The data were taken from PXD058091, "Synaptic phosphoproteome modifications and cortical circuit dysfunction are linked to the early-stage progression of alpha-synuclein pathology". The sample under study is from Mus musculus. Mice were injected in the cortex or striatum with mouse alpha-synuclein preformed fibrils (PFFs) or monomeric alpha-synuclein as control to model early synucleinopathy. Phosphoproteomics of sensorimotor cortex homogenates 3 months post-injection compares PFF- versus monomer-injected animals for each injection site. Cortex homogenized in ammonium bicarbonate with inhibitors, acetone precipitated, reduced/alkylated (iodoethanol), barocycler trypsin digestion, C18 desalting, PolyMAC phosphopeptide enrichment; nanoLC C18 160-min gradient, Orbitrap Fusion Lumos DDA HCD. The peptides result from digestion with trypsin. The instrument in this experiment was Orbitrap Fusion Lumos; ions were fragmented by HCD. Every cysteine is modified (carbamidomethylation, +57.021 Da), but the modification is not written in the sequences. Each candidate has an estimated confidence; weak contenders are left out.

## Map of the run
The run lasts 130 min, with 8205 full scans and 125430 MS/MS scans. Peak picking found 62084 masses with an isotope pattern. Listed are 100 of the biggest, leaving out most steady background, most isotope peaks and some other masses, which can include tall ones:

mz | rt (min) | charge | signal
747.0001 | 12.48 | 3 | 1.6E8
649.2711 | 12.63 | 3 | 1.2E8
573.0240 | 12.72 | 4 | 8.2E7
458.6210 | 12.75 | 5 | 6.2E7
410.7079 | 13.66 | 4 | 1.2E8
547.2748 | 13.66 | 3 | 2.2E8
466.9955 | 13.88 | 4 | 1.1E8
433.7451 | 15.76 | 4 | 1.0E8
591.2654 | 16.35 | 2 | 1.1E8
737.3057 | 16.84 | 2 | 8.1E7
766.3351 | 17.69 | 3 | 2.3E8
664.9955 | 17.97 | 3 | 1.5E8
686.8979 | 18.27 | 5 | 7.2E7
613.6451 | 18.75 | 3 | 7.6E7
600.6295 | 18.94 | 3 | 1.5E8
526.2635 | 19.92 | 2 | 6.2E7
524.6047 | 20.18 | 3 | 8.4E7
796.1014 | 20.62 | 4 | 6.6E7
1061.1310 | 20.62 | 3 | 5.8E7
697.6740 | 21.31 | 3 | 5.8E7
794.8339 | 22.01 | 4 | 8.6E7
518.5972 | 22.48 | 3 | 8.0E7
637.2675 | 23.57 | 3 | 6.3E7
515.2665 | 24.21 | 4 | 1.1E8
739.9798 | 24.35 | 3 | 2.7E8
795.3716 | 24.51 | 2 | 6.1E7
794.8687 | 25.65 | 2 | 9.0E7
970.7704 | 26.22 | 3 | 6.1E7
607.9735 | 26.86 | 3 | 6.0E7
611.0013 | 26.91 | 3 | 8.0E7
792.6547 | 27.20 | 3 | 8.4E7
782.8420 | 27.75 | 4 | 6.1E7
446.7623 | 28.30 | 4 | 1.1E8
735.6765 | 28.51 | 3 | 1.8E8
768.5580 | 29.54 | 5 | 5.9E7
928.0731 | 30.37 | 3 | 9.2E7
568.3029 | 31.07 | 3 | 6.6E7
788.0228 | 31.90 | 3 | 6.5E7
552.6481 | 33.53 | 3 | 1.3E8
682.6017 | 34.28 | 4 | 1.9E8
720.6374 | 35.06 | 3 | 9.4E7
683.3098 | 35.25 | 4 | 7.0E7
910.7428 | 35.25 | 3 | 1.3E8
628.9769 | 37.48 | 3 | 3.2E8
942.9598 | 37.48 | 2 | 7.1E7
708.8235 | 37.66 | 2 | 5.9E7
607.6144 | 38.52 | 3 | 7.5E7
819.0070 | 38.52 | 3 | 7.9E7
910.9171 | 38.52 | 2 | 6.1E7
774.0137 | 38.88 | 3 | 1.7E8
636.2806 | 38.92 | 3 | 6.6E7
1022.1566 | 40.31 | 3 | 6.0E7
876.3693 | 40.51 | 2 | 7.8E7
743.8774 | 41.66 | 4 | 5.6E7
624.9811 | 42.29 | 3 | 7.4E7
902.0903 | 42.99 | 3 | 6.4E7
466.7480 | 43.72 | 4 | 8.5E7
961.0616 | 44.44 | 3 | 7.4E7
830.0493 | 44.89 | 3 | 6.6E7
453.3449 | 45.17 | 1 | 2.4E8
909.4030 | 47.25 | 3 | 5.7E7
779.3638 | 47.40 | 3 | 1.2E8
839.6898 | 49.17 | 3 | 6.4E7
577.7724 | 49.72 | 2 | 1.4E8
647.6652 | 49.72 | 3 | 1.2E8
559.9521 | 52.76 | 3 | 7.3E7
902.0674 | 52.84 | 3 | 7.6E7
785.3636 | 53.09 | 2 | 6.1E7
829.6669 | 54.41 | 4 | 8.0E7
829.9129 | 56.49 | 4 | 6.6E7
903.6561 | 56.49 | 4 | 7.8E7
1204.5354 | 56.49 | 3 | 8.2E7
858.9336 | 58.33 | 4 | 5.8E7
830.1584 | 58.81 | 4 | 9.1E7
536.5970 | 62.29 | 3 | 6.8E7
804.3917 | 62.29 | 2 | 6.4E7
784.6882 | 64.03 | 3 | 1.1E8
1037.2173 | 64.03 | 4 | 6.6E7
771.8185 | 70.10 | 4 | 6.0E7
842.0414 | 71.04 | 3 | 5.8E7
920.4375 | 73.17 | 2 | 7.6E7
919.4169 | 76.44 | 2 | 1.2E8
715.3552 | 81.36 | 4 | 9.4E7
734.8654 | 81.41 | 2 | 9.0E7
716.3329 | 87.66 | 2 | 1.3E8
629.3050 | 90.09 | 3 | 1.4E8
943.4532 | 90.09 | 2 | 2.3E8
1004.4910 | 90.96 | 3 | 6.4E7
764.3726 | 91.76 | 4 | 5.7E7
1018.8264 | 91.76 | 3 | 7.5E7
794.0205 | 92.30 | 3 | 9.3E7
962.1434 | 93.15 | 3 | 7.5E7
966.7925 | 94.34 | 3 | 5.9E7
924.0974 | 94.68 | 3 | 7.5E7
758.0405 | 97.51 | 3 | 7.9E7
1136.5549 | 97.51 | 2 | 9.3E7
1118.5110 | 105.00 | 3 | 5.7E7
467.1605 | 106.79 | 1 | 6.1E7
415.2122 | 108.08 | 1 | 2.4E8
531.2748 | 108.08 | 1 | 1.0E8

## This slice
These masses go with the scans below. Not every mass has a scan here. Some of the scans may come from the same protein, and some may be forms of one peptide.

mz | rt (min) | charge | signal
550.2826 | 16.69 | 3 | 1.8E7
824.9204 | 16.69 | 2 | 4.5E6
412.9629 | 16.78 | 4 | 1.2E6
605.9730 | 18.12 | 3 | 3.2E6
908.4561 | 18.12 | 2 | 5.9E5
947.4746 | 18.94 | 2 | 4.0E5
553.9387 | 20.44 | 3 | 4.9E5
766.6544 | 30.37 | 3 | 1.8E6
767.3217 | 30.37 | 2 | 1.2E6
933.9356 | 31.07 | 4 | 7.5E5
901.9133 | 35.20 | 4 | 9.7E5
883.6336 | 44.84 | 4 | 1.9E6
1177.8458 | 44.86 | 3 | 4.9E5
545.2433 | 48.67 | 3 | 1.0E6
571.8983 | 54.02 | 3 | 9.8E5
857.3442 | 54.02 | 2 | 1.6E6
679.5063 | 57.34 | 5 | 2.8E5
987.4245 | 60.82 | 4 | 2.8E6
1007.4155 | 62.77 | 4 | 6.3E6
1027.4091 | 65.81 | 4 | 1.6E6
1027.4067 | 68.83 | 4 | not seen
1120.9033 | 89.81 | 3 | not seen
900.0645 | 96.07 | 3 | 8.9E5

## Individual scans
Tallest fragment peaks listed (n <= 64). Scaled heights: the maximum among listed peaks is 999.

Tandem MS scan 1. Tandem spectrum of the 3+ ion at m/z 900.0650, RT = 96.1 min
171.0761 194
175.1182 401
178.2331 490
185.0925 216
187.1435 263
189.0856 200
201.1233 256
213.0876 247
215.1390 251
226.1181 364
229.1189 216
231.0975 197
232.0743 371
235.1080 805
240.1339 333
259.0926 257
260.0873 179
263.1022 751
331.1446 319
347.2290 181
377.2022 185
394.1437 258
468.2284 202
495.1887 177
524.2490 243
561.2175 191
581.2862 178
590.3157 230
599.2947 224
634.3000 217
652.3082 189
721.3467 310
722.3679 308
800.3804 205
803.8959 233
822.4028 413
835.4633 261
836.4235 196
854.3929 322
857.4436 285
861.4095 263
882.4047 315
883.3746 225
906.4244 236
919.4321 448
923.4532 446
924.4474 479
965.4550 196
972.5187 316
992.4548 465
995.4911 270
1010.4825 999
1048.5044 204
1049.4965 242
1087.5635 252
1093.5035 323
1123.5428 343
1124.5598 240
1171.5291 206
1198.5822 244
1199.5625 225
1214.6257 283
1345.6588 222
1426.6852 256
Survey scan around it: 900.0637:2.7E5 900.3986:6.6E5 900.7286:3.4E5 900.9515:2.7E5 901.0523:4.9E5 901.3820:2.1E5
First choice: DFMTT[Phospho]PPCITTETISTTMENSLK, probability 35%; alternatively DFMTTPPCITTET[Phospho]ISTTMENSLK, probability 25%; alternatively DFMTTPPCITT[Phospho]ETISTTMENSLK, probability 15%; alternatively DFMTTPPCIT[Phospho]TETISTTMENSLK, probability 15%
The doubt is over which residue is modified.
Protein: Band 4.1-like protein 1 (Epb41l1, Q9Z2H5)
Assignments under the best match: 235.1080 a2; 263.1022 b2; 347.2290 y3; 394.1437 b3; 468.2284 int PPCI; 495.1887 b4; 590.3157 y5; 721.3467 y6; 822.4028 y7; 906.4244 y8-NH3; 923.4532 y8; 1010.4825 y9; 1093.5035 y19-H2O^2

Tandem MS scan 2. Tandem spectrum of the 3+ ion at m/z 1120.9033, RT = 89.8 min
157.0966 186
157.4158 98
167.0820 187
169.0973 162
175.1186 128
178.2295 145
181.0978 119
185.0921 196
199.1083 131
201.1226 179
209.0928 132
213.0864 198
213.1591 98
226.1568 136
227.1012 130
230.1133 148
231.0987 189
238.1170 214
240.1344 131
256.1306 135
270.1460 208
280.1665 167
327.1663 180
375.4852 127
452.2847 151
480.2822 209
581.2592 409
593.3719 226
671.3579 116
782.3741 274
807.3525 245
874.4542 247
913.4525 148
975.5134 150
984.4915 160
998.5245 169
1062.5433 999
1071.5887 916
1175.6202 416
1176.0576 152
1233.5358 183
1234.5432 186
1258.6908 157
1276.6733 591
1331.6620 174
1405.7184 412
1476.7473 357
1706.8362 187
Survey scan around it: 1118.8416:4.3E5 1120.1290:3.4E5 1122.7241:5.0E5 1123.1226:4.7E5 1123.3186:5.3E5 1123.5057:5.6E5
First choice: SLS[Phospho]PIIGKDVLTSTYGATAETLSTSTTTHVTK, probability 80%
Protein: Band 4.1-like protein 1 (Epb41l1, Q9Z2H5), if the peptide is right
Assignments: 201.1226 b2; 230.1133 int GAT; 270.1460 b3-H3PO4; 480.2822 b5-H3PO4; 593.3719 b6-H3PO4; 874.4542 y8; 975.5134 y9; 998.5245 y29^3; 1062.5433 y10; 1175.6202 y11; 1276.6733 y12; 1405.7184 y13; 1476.7473 y14

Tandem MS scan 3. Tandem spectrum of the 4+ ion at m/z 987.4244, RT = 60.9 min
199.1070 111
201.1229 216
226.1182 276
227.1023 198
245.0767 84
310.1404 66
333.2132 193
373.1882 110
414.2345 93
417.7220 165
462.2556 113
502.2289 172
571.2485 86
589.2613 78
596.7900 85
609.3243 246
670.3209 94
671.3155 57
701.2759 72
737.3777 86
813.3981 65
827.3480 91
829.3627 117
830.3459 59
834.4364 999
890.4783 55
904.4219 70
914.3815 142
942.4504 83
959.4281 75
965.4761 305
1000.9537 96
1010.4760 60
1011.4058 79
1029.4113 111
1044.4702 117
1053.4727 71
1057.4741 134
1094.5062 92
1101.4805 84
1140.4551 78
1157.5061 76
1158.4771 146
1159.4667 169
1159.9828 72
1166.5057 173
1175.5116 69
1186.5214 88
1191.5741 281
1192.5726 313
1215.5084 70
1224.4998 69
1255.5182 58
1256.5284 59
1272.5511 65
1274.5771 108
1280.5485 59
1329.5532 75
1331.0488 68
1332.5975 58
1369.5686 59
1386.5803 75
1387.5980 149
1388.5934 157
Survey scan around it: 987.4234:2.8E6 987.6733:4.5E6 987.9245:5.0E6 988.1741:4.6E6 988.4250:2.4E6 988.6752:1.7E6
First choice: DLKGPSSQEDESGGLEDS[Phospho]PDRGACSTPEMPQFESVK, probability 50%; alternatively DLKGPSSQEDESGGLEDSPDRGACST[Phospho]PEMPQFESVK, probability 25%; alternatively DLKGPSSQEDESGGLEDSPDRGACS[Phospho]TPEMPQFESVK, probability 15%
The doubt is over which residue is modified.
Protein: Band 4.1-like protein 1 (Epb41l1, Q9Z2H5)
Assignments under the best match: 199.1070 b4-NH3^2; 201.1229 a2; 226.1182 int PQ; 227.1023 int PE; 245.0767 int ED; 333.2132 y3; 373.1882 int PQF; 414.2345 b4; 417.7220 y7^2; 462.2556 y4; 502.2289 int PQFE; 589.2613 int PQFES; 609.3243 y5; 737.3777 y6; 834.4364 y7; 942.4504 b9; 965.4761 y8; 1057.4741 b10; 1094.5062 y9; 1140.4551 b21^2; 1159.4667 y20^2; 1159.9828 b22-H2O^2; 1186.5214 b11; 1191.5741 y10; 1192.5726 y10 M+1; 1256.5284 b12-NH3; 1280.5485 y22^2; 1329.5532 b26-H3PO4^2; 1387.5980 b14; 1388.5934 b14 M+1

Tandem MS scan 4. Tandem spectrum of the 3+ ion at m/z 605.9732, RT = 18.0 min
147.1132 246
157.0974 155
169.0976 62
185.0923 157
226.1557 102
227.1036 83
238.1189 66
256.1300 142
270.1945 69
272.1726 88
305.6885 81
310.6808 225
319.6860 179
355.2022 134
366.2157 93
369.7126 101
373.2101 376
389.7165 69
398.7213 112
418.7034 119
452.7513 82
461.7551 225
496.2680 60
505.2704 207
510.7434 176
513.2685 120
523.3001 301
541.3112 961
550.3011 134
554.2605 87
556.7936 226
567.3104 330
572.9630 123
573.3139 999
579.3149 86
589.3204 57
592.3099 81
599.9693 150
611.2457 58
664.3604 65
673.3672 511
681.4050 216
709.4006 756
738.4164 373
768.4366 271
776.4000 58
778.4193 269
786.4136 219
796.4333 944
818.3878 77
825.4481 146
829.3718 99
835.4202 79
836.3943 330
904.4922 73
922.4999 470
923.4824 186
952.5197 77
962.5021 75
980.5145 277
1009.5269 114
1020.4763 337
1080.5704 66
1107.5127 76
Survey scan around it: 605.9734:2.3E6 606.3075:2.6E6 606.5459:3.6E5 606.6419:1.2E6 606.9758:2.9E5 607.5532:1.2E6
First choice: RLPSSPASPSPKGT[Phospho]PEK, probability 99%
Protein: Band 4.1-like protein 1 (Epb41l1, Q9Z2H5)
Assignments: 147.1132 y1; 157.0974 int PS-CO; 169.0976 int PA; 185.0923 int PS; 226.1557 int PK; 227.1036 int PE; 238.1189 int SPA-H2O; 256.1300 int SPA; 270.1945 b2; 310.6808 b6-H2O^2; 319.6860 b6^2; 355.2022 b7^2; 369.7126 y7-H3PO4^2; 373.2101 y3; 389.7165 b8-H2O^2; 398.7213 b8^2; 418.7034 y7^2; 461.7551 y9-H3PO4^2; 505.2704 y10-H3PO4^2; 510.7434 y9^2; 513.2685 y5-H3PO4; 523.3001 b5-H2O; 541.3112 b5; 554.2605 y10^2; 573.3139 parent-H3PO4^3; 589.3204 y12-H3PO4^2; 599.9693 parent-H2O^3; 611.2457 y5; 673.3672 b14-H3PO4^2; 681.4050 a7; 709.4006 b7; 738.4164 y7-H3PO4; 768.4366 a8; 778.4193 b8-H2O; 786.4136 b16-H3PO4^2; 796.4333 b8; 818.3878 y7-H2O; 825.4481 y8-H3PO4; 836.3943 y7; 922.4999 y9-H3PO4; 952.5197 a10; 962.5021 b10-H2O; 980.5145 b10; 1009.5269 y10-H3PO4; 1020.4763 y9; 1080.5704 y11-H3PO4; 1107.5127 y10

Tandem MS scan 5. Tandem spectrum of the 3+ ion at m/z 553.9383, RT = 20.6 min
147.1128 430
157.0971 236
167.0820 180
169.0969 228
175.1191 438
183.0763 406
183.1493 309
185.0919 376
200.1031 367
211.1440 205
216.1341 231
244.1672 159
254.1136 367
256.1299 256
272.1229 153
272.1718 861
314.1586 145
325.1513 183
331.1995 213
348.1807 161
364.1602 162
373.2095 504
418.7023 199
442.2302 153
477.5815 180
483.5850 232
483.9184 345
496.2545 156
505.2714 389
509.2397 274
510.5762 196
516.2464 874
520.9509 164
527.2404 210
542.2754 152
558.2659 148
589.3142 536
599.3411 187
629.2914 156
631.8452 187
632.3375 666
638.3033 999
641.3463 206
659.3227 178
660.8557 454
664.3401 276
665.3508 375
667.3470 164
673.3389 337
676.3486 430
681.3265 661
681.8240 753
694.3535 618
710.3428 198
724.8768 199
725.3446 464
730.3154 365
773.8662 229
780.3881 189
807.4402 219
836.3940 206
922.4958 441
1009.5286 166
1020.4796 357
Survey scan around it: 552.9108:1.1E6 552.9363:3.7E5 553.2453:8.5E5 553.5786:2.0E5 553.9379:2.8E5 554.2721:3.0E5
Against scan 4, the neutral mass is about 156.10 Da lighter. The peaks in common include that scan's y1, y3, y7, y7^2 and y9.
First choice: LPSSPASPSPKGT[Phospho]PEK, probability 95%
Protein: Band 4.1-like protein 1 (Epb41l1, Q9Z2H5)
Assignments: 147.1128 y1; 183.1493 a2; 211.1440 b2; 254.1136 int PSS-H2O; 256.1299 int SPA; 272.1229 int PSS; 373.2095 y3; 418.7023 y7^2; 505.2714 y10-H3PO4^2; 516.2464 y15^3; 589.3142 y12-H3PO4^2; 629.2914 y12-H2O^2; 638.3033 y12^2; 676.3486 y14-H3PO4^2; 681.8240 y13^2; 724.8768 y15-H3PO4^2; 725.3446 y14^2; 773.8662 y15^2; 836.3940 y7; 922.4958 y9-H3PO4; 1009.5286 y10-H3PO4; 1020.4796 y9

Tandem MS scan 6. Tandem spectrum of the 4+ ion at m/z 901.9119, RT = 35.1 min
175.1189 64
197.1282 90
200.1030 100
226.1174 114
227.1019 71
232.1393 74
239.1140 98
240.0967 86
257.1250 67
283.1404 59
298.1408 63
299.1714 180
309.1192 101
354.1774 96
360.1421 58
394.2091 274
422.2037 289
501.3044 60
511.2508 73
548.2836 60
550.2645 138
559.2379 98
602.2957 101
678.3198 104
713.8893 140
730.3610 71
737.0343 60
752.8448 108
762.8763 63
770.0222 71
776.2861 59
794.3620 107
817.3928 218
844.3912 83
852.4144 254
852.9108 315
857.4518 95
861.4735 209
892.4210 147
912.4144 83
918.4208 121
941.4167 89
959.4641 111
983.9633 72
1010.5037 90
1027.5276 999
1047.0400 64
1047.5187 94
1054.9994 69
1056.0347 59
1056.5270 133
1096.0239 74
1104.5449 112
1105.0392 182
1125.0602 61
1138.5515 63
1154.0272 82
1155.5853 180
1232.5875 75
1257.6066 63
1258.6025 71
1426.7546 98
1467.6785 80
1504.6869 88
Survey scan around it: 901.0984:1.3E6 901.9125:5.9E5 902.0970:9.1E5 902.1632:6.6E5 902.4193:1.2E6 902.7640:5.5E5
First choice: AQEETPQQPEAAAAVTTPVT[Phospho]PAGHSHPETNSNEK, probability 60%
Protein: Band 4.1-like protein 1 (Epb41l1, Q9Z2H5), if the peptide is right
Assignments: 200.1030 b2; 559.2379 b5; 752.8448 y14^2; 794.3620 y15-H3PO4^2; 892.4210 y17-H3PO4^2; 912.4144 b8; 918.4208 y8; 941.4167 y17^2; 1154.0272 y22-H2O^2; 1504.6869 y14

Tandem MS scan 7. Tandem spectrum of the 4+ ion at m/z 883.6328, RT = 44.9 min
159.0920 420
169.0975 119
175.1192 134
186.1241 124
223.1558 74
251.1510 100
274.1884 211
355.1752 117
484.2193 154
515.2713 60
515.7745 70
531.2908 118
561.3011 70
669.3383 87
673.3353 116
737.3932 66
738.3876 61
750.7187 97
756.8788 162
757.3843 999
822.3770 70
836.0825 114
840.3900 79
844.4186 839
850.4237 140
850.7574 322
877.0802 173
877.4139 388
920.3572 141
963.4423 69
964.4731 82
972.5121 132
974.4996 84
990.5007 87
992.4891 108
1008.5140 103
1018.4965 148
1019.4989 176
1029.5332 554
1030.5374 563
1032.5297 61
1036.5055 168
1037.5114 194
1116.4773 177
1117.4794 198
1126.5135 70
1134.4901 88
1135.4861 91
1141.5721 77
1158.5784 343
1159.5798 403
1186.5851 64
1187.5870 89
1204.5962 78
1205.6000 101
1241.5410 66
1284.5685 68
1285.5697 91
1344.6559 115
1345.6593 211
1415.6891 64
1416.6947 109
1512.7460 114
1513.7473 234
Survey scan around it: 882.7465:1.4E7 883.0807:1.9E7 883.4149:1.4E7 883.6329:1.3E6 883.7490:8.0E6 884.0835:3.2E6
First choice: HLT[Phospho]QQDTRPAEQSLDMDDKDYSEADGLSER selected as M+1, probability 30%; alternatively HLTQQDTRPAEQS[Phospho]LDMDDKDYSEADGLSER selected as M+1, probability 10%; alternatively HLTQQDT[Phospho]RPAEQSLDMDDKDYSEADGLSER selected as M+1, probability 10%
The doubt is over which residue is modified.
Protein: Band 4.1-like protein 1 (Epb41l1, Q9Z2H5), if the peptide is right
Assignments under the best match: 175.1192 y1; 223.1558 a2; 251.1510 b2; 561.3011 y5; 963.4423 y9; 1126.5135 y10; 1241.5410 y11

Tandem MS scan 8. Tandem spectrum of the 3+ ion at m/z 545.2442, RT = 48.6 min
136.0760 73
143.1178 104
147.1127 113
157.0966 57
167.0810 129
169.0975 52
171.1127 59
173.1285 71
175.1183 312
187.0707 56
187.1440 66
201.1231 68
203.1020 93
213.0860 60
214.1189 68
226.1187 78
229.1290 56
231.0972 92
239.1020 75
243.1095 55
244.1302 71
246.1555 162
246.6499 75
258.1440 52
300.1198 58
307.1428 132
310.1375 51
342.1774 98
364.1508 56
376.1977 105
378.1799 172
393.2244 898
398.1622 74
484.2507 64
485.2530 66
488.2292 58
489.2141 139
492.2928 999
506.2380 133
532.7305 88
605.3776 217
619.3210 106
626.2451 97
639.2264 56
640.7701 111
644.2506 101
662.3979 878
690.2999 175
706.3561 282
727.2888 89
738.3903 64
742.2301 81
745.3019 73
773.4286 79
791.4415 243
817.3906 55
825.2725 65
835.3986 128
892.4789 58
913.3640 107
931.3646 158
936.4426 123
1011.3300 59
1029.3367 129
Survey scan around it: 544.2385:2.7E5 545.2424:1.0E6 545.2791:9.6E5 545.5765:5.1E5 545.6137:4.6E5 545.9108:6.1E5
First choice: DKS[Phospho]DSETEGLVFAR, probability 50%; alternatively DKSDS[Phospho]ETEGLVFAR, probability 45%
The doubt is over which residue is modified.
Protein: a variant or close relative of Band 4.1-like protein 1 (Epb41l1, Q9Z2H5)
Assignments under the best match: 143.1178 int GL-CO; 171.1127 int GL; 175.1183 y1; 187.0707 int EG; 203.1020 int ET-CO; 213.0860 int ET-H2O; 226.1187 b2-H2O; 229.1290 y2-NH3; 231.0972 int ET; 244.1302 b2; 246.1555 y2; 246.6499 y4^2; 376.1977 y3-NH3; 393.2244 y3; 492.2928 y4; 605.3776 y5; 644.2506 b6-H3PO4; 662.3979 y6; 742.2301 b6; 745.3019 b7-H3PO4; 773.4286 y7-H2O; 791.4415 y7; 825.2725 b7-H2O; 892.4789 y8; 931.3646 b9-H3PO4; 1011.3300 b9-H2O; 1029.3367 b9
Further peaks fit a co-eluting peptide: VNQIGSVTESLQACK, charge 3, m/z 545.28; its peaks: 147.1127 y1; 214.1189 b2; 307.1428 y2; 342.1774 b3; 378.1799 y3; 506.2380 y4; 619.3210 y5; 706.3561 y6; 835.3986 y7; 936.4426 y8

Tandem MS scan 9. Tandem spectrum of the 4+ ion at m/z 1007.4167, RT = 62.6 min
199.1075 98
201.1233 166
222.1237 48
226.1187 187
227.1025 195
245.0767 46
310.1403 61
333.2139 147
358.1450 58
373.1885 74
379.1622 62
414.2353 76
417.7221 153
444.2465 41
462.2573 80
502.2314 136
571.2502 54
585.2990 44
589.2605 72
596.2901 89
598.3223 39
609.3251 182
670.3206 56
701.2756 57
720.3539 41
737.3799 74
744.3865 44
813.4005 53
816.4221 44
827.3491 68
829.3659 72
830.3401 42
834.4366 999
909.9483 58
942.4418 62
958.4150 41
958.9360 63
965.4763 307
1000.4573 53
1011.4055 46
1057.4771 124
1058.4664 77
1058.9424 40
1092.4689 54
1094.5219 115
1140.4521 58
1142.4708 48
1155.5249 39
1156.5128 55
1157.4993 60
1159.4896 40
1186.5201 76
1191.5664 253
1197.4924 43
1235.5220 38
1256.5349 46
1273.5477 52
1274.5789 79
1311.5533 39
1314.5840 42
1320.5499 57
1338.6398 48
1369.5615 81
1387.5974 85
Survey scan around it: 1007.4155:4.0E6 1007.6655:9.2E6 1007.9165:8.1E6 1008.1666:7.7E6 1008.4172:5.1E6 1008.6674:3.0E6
First choice: DLKGPSSQEDESGGLEDS[Phospho]PDRGACST[Phospho]PEMPQFESVK, probability 65%; alternatively DLKGPSSQEDESGGLEDS[Phospho]PDRGACS[Phospho]TPEMPQFESVK, probability 30%
The doubt is over which residue is modified.
Protein: Band 4.1-like protein 1 (Epb41l1, Q9Z2H5)
Assignments under the best match: 199.1075 b4-NH3^2; 201.1233 a2; 226.1187 int PQ; 227.1025 int PE; 245.0767 int ED; 333.2139 y3; 358.1450 int PEM; 373.1885 int PQF; 414.2353 b4; 417.7221 y7^2; 444.2465 y4-H2O; 462.2573 y4; 502.2314 int PQFE; 589.2605 int PQFES; 596.2901 y10^2; 598.3223 b6; 609.3251 y5; 720.3539 y6-NH3; 737.3799 y6; 813.4005 b8; 816.4221 y7-H2O; 834.4366 y7; 942.4418 b9; 965.4763 y8; 1057.4771 b10; 1094.5219 y9; 1140.4521 b21^2; 1155.5249 b23-H3PO4^2; 1186.5201 b11; 1191.5664 y10; 1235.5220 b24-H3PO4^2; 1256.5349 b12-NH3; 1273.5477 b12; 1387.5974 b14

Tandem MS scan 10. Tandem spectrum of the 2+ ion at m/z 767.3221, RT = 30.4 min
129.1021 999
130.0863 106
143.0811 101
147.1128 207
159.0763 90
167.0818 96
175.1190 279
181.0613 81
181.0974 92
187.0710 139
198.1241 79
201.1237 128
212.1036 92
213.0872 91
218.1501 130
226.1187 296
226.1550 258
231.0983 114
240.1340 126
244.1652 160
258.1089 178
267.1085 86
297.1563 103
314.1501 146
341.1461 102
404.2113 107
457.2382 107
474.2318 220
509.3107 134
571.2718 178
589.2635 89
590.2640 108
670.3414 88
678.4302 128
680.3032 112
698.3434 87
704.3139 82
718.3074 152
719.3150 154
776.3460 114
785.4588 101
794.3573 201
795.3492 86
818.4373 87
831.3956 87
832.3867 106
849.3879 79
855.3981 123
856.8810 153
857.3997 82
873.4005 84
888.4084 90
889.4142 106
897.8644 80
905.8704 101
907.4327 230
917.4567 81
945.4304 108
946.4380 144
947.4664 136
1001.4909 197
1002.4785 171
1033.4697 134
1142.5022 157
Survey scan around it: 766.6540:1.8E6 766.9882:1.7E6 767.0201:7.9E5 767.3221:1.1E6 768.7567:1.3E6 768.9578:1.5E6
First choice: QEDESGGLEDSPDR, probability 90%
Protein: Band 4.1-like protein 1 (Epb41l1, Q9Z2H5)
Assignments: 175.1190 y1; 258.1089 b2; 474.2318 y4; 589.2635 y5; 718.3074 y6; 831.3956 y7; 888.4084 y8; 945.4304 y9

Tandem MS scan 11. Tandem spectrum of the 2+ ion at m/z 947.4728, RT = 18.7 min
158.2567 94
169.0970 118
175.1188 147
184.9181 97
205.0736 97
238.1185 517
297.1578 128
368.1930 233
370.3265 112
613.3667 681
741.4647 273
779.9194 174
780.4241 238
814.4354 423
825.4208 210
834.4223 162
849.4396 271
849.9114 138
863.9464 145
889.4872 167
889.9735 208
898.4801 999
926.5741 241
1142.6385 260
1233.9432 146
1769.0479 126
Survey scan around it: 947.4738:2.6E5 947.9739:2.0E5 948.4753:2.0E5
First choice: APS[Phospho]LTSDSEGKKPAQAVK, probability 75%; alternatively APSLTS[Phospho]DSEGKKPAQAVK, probability 10%
The doubt is over which residue is modified.
Protein: Protein transport protein Sec16A (Sec16a, E9QAT4)
Assignments under the best match: 169.0970 b2; 238.1185 b3-H3PO4; 368.1930 int PAQA; 613.3667 y6; 741.4647 y7; 779.9194 y15^2; 780.4241 y15^2 M+1; 814.4354 y16-H3PO4^2; 825.4208 b17-H3PO4^2; 898.4801 parent-H3PO4^2; 926.5741 y9; 1142.6385 y11

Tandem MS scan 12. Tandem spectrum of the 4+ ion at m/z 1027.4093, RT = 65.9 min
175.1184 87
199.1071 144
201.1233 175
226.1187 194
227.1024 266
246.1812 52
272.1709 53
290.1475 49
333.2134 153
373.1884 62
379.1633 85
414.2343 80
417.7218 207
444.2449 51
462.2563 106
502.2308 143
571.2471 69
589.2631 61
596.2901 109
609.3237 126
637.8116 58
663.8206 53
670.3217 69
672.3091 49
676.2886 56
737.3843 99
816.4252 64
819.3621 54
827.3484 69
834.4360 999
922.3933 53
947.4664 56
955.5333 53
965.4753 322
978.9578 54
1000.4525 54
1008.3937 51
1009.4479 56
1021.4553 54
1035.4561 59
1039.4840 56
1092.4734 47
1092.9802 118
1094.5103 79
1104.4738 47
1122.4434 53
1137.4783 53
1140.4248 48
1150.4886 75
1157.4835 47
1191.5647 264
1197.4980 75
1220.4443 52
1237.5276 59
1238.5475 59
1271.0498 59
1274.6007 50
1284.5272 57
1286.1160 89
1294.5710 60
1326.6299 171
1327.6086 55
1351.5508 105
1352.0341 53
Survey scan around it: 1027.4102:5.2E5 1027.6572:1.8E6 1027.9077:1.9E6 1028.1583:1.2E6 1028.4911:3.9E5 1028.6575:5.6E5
First choice: DLKGPS[Phospho]SQEDESGGLEDS[Phospho]PDRGACST[Phospho]PEMPQFESVK, probability 30%; alternatively DLKGPSS[Phospho]QEDESGGLEDS[Phospho]PDRGACST[Phospho]PEMPQFESVK, probability 25%; alternatively DLKGPSSQEDES[Phospho]GGLEDS[Phospho]PDRGACST[Phospho]PEMPQFESVK, probability 10%
The doubt is over which residue is modified.
Protein: Band 4.1-like protein 1 (Epb41l1, Q9Z2H5), if the peptide is right
Assignments under the best match: 199.1071 b4-NH3^2; 201.1233 a2; 226.1187 int PQ; 227.1024 int PE; 246.1812 y2; 333.2134 y3; 373.1884 int PQF; 414.2343 b4; 417.7218 y7^2; 444.2449 y4-H2O; 462.2563 y4; 502.2308 int PQFE; 589.2631 int PQFES; 596.2901 y10^2; 609.3237 y5; 637.8116 y11-H3PO4^2; 737.3843 y6; 816.4252 y7-H2O; 834.4360 y7; 947.4664 y8-H2O; 965.4753 y8; 1094.5103 y9; 1191.5647 y10; 1274.6007 y11-H3PO4

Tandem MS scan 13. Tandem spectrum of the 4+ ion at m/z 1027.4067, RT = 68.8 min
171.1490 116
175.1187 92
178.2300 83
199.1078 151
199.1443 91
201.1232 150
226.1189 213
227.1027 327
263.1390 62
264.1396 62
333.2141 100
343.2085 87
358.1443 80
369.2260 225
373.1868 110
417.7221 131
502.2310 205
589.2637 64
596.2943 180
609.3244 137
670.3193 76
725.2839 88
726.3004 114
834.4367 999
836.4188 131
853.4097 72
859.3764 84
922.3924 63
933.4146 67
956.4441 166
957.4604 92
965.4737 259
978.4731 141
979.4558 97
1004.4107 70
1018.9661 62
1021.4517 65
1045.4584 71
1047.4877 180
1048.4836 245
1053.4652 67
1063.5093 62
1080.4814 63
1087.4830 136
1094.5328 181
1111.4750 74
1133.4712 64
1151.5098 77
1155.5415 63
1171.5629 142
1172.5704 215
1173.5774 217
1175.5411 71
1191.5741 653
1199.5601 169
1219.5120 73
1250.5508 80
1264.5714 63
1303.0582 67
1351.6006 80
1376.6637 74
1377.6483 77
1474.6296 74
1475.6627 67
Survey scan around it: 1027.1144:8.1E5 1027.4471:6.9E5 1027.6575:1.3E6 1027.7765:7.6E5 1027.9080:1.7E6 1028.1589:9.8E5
First choice: DLKGPS[Phospho]S[Phospho]QEDESGGLEDS[Phospho]PDRGACSTPEMPQFESVK, probability 25%; alternatively DLKGPS[Phospho]SQEDES[Phospho]GGLEDS[Phospho]PDRGACSTPEMPQFESVK, probability 5%; alternatively DLKGPSS[Phospho]QEDES[Phospho]GGLEDS[Phospho]PDRGACSTPEMPQFESVK, probability 5%
The doubt is over which residue is modified.
Protein: Band 4.1-like protein 1 (Epb41l1, Q9Z2H5), if the peptide is right
Assignments under the best match: 199.1078 b4-NH3^2; 201.1232 a2; 333.2141 y3; 358.1443 int PEM; 373.1868 int PQF; 417.7221 y7^2; 502.2310 int PQFE; 589.2637 int PQFES; 596.2943 y10^2; 609.3244 y5; 725.2839 b14-H3PO4^2; 834.4367 y7; 965.4737 y8; 1004.4107 b9-H3PO4; 1191.5741 y10

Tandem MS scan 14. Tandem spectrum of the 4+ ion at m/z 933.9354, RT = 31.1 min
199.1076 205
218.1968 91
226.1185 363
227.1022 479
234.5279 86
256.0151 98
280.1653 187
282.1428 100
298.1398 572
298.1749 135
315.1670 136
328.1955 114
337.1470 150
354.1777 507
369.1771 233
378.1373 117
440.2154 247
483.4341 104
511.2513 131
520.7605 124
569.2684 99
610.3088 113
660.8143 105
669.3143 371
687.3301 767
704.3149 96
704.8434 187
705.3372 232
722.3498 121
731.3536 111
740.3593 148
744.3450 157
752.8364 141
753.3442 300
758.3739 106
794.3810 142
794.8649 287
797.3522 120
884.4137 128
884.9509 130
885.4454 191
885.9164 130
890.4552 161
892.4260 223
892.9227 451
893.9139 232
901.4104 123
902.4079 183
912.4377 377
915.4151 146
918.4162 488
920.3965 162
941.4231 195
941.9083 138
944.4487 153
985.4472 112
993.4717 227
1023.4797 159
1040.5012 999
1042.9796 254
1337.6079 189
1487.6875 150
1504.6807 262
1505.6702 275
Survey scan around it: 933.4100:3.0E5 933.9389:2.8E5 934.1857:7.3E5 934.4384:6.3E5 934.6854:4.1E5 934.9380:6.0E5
First choice: KAQEETPQQPEAAAAVTTPVT[Phospho]PAGHSHPETNSNEK, probability 70%; alternatively KAQEETPQQPEAAAAVTT[Phospho]PVTPAGHSHPETNSNEK, probability 15%
The doubt is over which residue is modified.
Protein: Band 4.1-like protein 1 (Epb41l1, Q9Z2H5)
Assignments under the best match: 226.1185 int PAG; 280.1653 int TPV-H2O; 298.1398 int PEA; 298.1749 int TPV; 328.1955 b3; 354.1777 int PQQ; 369.1771 int PEAA; 440.2154 b4-NH3; 511.2513 int PEAAAA; 520.7605 b9^2; 660.8143 b12-NH3^2; 669.3143 b12^2; 687.3301 b6; 704.3149 y13^2; 704.8434 b13^2; 731.3536 b14-H2O^2; 740.3593 b14^2; 752.8364 y14^2; 892.4260 y17-H3PO4^2; 892.9227 y17-H3PO4^2 M+1; 912.4377 b8; 918.4162 y8; 941.4231 y17^2; 993.4717 y19-H3PO4^2; 1023.4797 b9-NH3; 1040.5012 b9; 1337.6079 b12; 1504.6807 y14

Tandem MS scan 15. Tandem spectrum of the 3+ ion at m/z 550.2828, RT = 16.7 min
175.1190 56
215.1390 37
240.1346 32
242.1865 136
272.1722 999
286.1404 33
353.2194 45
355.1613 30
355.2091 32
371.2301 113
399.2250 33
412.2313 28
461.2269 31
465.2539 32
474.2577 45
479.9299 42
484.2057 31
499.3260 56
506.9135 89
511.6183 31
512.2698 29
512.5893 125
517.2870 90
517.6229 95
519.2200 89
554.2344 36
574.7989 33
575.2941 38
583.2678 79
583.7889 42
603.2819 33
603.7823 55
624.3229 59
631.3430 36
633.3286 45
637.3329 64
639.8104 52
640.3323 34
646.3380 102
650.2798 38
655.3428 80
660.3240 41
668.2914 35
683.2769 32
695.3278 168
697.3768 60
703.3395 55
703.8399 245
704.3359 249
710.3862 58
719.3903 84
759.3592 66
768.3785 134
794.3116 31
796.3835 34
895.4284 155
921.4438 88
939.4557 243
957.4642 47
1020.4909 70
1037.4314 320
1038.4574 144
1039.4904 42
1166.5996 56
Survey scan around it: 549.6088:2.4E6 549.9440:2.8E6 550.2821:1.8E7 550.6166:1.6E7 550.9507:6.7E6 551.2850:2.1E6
First choice: IKELKPEQETT[Phospho]PR, probability 95%
Protein: Band 4.1-like protein 1 (Epb41l1, Q9Z2H5)
Assignments: 175.1190 y1; 242.1865 b2; 272.1722 y2; 353.2194 b3-H2O; 355.1613 int PEQ; 355.2091 y3-H3PO4; 371.2301 b3; 484.2057 int PEQE; 499.3260 int KELK; 512.5893 y12^3; 517.6229 parent-H3PO4^3; 519.2200 y8^2; 554.2344 y4; 583.2678 y9^2; 639.8104 y10^2; 655.3428 y11-H3PO4^2; 683.2769 y5; 695.3278 y11-H2O^2; 704.3359 y11^2; 719.3903 y12-H3PO4^2; 768.3785 y12^2; 794.3116 y6-NH3; 939.4557 y8-H3PO4; 1037.4314 y8

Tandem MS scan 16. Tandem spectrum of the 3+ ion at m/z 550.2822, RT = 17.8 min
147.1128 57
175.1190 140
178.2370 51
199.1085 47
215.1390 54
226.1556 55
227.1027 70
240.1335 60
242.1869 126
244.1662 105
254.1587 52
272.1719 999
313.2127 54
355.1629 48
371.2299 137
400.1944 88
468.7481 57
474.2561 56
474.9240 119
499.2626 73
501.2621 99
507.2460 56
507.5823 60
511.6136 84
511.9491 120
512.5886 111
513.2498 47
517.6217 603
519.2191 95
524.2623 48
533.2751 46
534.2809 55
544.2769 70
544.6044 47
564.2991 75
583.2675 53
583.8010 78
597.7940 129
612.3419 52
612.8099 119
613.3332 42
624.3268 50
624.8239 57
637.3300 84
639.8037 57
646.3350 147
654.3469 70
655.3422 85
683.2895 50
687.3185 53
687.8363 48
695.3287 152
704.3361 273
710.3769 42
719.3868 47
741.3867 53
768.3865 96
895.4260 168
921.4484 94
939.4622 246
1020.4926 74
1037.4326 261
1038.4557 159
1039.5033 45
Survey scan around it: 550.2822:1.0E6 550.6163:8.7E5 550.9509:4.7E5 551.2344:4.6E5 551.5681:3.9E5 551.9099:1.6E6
The same precursor as scan 15. Recurring here: scan 15's y2, y8, y8^2, y9^2, y10^2, y11^2, y12^2 and y12^3.
First choice: IKELKPEQETT[Phospho]PR, probability 90%; alternatively IKELKPEQET[Phospho]TPR, probability 10%
The doubt is over which residue is modified.
Protein: Band 4.1-like protein 1 (Epb41l1, Q9Z2H5)
Assignments under the best match: 175.1190 y1; 199.1085 int PE-CO; 226.1556 int KP; 227.1027 int PE; 242.1869 b2; 272.1719 y2; 355.1629 int PEQ; 371.2299 b3; 512.5886 y12^3; 517.6217 parent-H3PO4^3; 519.2191 y8^2; 534.2809 y9-H3PO4^2; 544.2769 parent-H2O^3; 544.6044 parent-NH3^3; 583.2675 y9^2; 639.8037 y10^2; 655.3422 y11-H3PO4^2; 695.3287 y11-H2O^2; 704.3361 y11^2; 719.3868 y12-H3PO4^2; 768.3865 y12^2; 939.4622 y8-H3PO4; 1037.4326 y8

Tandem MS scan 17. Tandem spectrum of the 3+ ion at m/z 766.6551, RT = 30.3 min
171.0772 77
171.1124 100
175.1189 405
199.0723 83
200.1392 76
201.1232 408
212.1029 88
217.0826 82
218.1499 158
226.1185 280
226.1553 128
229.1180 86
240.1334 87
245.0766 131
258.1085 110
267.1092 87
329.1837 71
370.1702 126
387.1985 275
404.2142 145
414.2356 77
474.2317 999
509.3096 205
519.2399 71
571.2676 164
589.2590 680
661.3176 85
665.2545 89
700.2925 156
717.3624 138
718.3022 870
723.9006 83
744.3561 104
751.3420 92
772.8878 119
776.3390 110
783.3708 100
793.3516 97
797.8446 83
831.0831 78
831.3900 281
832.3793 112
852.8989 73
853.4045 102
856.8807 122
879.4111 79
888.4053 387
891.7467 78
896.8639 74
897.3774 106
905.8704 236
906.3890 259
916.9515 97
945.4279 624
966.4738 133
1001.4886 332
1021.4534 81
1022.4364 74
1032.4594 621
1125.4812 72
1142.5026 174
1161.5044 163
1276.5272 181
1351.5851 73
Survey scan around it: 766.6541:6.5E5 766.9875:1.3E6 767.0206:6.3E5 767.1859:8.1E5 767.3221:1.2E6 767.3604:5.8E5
Relative to scan 10, this peptide measures about 764.31 Da heavier. The peaks in common include that scan's y1, y4, y5, y6, y7, y8 and y9.
First choice: DLKGPS[Phospho]SQEDESGGLEDSPDR, probability 50%; alternatively DLKGPSS[Phospho]QEDESGGLEDSPDR, probability 45%
The doubt is over which residue is modified.
Protein: Band 4.1-like protein 1 (Epb41l1, Q9Z2H5)
Assignments under the best match: 171.1124 int GL; 175.1189 y1; 199.0723 int ES-H2O; 201.1232 a2; 217.0826 int ES; 229.1180 b2; 245.0766 int ED; 258.1085 int QE; 370.1702 y3-NH3; 387.1985 y3; 414.2356 b4; 474.2317 y4; 589.2590 y5; 700.2925 y6-H2O; 718.3022 y6; 831.3900 y7; 888.4053 y8; 945.4279 y9; 1032.4594 y10; 1161.5044 y11; 1276.5272 y12

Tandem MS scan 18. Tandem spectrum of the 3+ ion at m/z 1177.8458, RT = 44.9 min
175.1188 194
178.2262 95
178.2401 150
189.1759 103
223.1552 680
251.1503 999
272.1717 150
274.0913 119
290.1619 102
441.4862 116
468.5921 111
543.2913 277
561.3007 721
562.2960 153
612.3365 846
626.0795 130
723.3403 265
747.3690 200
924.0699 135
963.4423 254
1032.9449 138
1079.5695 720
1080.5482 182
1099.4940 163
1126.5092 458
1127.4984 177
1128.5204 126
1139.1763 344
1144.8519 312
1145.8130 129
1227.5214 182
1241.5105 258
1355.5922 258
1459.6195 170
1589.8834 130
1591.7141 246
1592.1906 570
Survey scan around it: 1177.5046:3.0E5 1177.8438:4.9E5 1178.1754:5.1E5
First choice: HLTQQDTRPAEQS[Phospho]LDMDDKDYSEADGLSER selected as M+1, probability 50%; alternatively HLTQQDT[Phospho]RPAEQSLDMDDKDYSEADGLSER selected as M+1, probability 30%
The doubt is over which residue is modified.
Protein: Band 4.1-like protein 1 (Epb41l1, Q9Z2H5)
Assignments under the best match: 175.1188 y1; 223.1552 a2; 251.1503 b2; 543.2913 y5-H2O; 561.3007 y5; 723.3403 b6; 747.3690 y7; 963.4423 y9; 1126.5092 y10; 1144.8519 parent-H3PO4^3; 1241.5105 y11; 1355.5922 y24-H3PO4^2; 1591.7141 y28-H3PO4^2

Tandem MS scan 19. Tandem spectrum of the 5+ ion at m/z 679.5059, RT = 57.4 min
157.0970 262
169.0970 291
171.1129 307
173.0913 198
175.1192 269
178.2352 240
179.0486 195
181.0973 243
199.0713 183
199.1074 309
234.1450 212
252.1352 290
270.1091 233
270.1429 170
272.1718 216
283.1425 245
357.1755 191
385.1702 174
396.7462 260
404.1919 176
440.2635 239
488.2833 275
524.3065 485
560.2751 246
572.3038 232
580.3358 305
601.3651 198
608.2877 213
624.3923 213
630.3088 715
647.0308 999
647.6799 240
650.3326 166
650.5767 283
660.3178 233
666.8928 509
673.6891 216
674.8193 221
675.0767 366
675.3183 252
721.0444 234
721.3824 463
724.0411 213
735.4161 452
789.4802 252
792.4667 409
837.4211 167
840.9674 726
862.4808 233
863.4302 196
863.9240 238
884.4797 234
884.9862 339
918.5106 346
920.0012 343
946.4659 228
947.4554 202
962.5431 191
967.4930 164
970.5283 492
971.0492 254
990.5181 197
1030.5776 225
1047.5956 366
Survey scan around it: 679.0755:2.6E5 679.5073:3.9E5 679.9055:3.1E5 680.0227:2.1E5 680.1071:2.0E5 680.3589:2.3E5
First choice: APESDT[Phospho]GDEDQDQERDAVFLKDNHLAIER, probability 30%; alternatively APES[Phospho]DTGDEDQDQERDAVFLKDNHLAIER, probability 30%
The doubt is over which residue is modified.
Protein: a variant or close relative of Band 4.1-like protein 1 (Epb41l1, Q9Z2H5), if the peptide is right
Assignments under the best match: 169.0970 b2; 175.1192 y1; 270.1429 a3; 357.1755 a4; 385.1702 b4; 488.2833 y4; 601.3651 y5; 967.4930 y8

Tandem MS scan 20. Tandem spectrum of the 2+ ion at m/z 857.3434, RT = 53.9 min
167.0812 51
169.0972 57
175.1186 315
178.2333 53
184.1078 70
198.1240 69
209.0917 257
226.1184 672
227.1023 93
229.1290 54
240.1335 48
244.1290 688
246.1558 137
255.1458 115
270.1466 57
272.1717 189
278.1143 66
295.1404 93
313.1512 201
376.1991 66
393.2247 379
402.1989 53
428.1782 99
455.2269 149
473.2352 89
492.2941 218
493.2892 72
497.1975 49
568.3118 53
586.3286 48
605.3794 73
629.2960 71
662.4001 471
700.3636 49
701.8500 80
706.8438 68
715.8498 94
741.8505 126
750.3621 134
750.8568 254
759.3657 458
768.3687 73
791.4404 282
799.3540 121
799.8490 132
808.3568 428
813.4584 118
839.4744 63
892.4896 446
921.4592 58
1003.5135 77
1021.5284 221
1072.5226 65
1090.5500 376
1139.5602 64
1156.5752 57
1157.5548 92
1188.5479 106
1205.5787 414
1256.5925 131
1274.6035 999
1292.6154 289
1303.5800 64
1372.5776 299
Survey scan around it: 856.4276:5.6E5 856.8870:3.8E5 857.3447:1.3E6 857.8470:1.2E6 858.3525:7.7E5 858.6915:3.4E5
First choice: DKS[Phospho]DS[Phospho]ETEGLVFAR, probability 99%
Protein: a variant or close relative of Band 4.1-like protein 1 (Epb41l1, Q9Z2H5)
Assignments: 175.1186 y1; 226.1184 b2-H2O; 227.1023 b2-NH3; 229.1290 y2-NH3; 244.1290 b2; 246.1558 y2; 313.1512 b3-H3PO4; 376.1991 y3-NH3; 393.2247 y3; 428.1782 b4-H3PO4; 492.2941 y4; 605.3794 y5; 662.4001 y6; 791.4404 y7; 808.3568 parent-H3PO4^2; 892.4896 y8; 1003.5135 y9-H2O; 1021.5284 y9; 1090.5500 y10-H3PO4; 1205.5787 y11-H3PO4; 1372.5776 y12-H3PO4

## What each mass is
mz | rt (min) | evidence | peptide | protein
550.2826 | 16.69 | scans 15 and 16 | IKELKPEQETT[Phospho]PR | Epb41l1
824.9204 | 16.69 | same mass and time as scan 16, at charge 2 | IKELKPEQETT[Phospho]PR (site uncertain) | Epb41l1
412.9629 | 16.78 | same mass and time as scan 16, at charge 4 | IKELKPEQETT[Phospho]PR (site uncertain) | Epb41l1
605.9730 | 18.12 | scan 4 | RLPSSPASPSPKGT[Phospho]PEK | Epb41l1
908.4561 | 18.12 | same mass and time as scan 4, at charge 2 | RLPSSPASPSPKGT[Phospho]PEK | Epb41l1
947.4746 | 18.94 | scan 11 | APS[Phospho]LTSDSEGKKPAQAVK (site uncertain) | Sec16a
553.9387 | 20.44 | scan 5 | LPSSPASPSPKGT[Phospho]PEK | Epb41l1
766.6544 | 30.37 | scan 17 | DLKGPS[Phospho]SQEDESGGLEDSPDR (site uncertain) | Epb41l1
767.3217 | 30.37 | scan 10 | QEDESGGLEDSPDR | Epb41l1
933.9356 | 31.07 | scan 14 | KAQEETPQQPEAAAAVTTPVT[Phospho]PAGHSHPETNSNEK (site uncertain) | Epb41l1
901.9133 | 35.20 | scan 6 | AQEETPQQPEAAAAVTTPVT[Phospho]PAGHSHPETNSNEK (uncertain) | Epb41l1, if the peptide is right
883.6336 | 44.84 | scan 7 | HLT[Phospho]QQDTRPAEQSLDMDDKDYSEADGLSER selected as M+1 (only a guess) | Epb41l1, if the peptide is right
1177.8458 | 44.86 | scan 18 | HLTQQDTRPAEQS[Phospho]LDMDDKDYSEADGLSER selected as M+1 (site uncertain) | Epb41l1
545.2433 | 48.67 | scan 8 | DKS[Phospho]DSETEGLVFAR (site uncertain) | a variant or close relative of Epb41l1
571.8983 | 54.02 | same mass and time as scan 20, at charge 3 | DKS[Phospho]DS[Phospho]ETEGLVFAR | a variant or close relative of Epb41l1
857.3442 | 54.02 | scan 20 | DKS[Phospho]DS[Phospho]ETEGLVFAR | a variant or close relative of Epb41l1
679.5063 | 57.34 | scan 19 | APESDT[Phospho]GDEDQDQERDAVFLKDNHLAIER (only a guess) | a variant or close relative of Epb41l1, if the peptide is right
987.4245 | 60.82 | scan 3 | DLKGPSSQEDESGGLEDS[Phospho]PDRGACSTPEMPQFESVK (site uncertain) | Epb41l1
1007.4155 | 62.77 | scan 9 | DLKGPSSQEDESGGLEDS[Phospho]PDRGACST[Phospho]PEMPQFESVK (site uncertain) | Epb41l1
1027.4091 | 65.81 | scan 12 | DLKGPS[Phospho]SQEDESGGLEDS[Phospho]PDRGACST[Phospho]PEMPQFESVK (only a guess) | Epb41l1, if the peptide is right
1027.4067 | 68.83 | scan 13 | DLKGPS[Phospho]S[Phospho]QEDESGGLEDS[Phospho]PDRGACSTPEMPQFESVK (only a guess) | Epb41l1, if the peptide is right
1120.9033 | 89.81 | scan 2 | SLS[Phospho]PIIGKDVLTSTYGATAETLSTSTTTHVTK (uncertain) | Epb41l1, if the peptide is right
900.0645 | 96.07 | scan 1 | DFMTT[Phospho]PPCITTETISTTMENSLK (site uncertain) | Epb41l1

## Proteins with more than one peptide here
- Scans 1, 3, 4, 5, 8, 9, 10, 14, 15, 16, 17, 18 and 20: 10 peptides of Band 4.1-like protein 1 (Epb41l1, Q9Z2H5) or of its close relatives. Scans 2, 6, 7, 12, 13 and 19 may belong here too.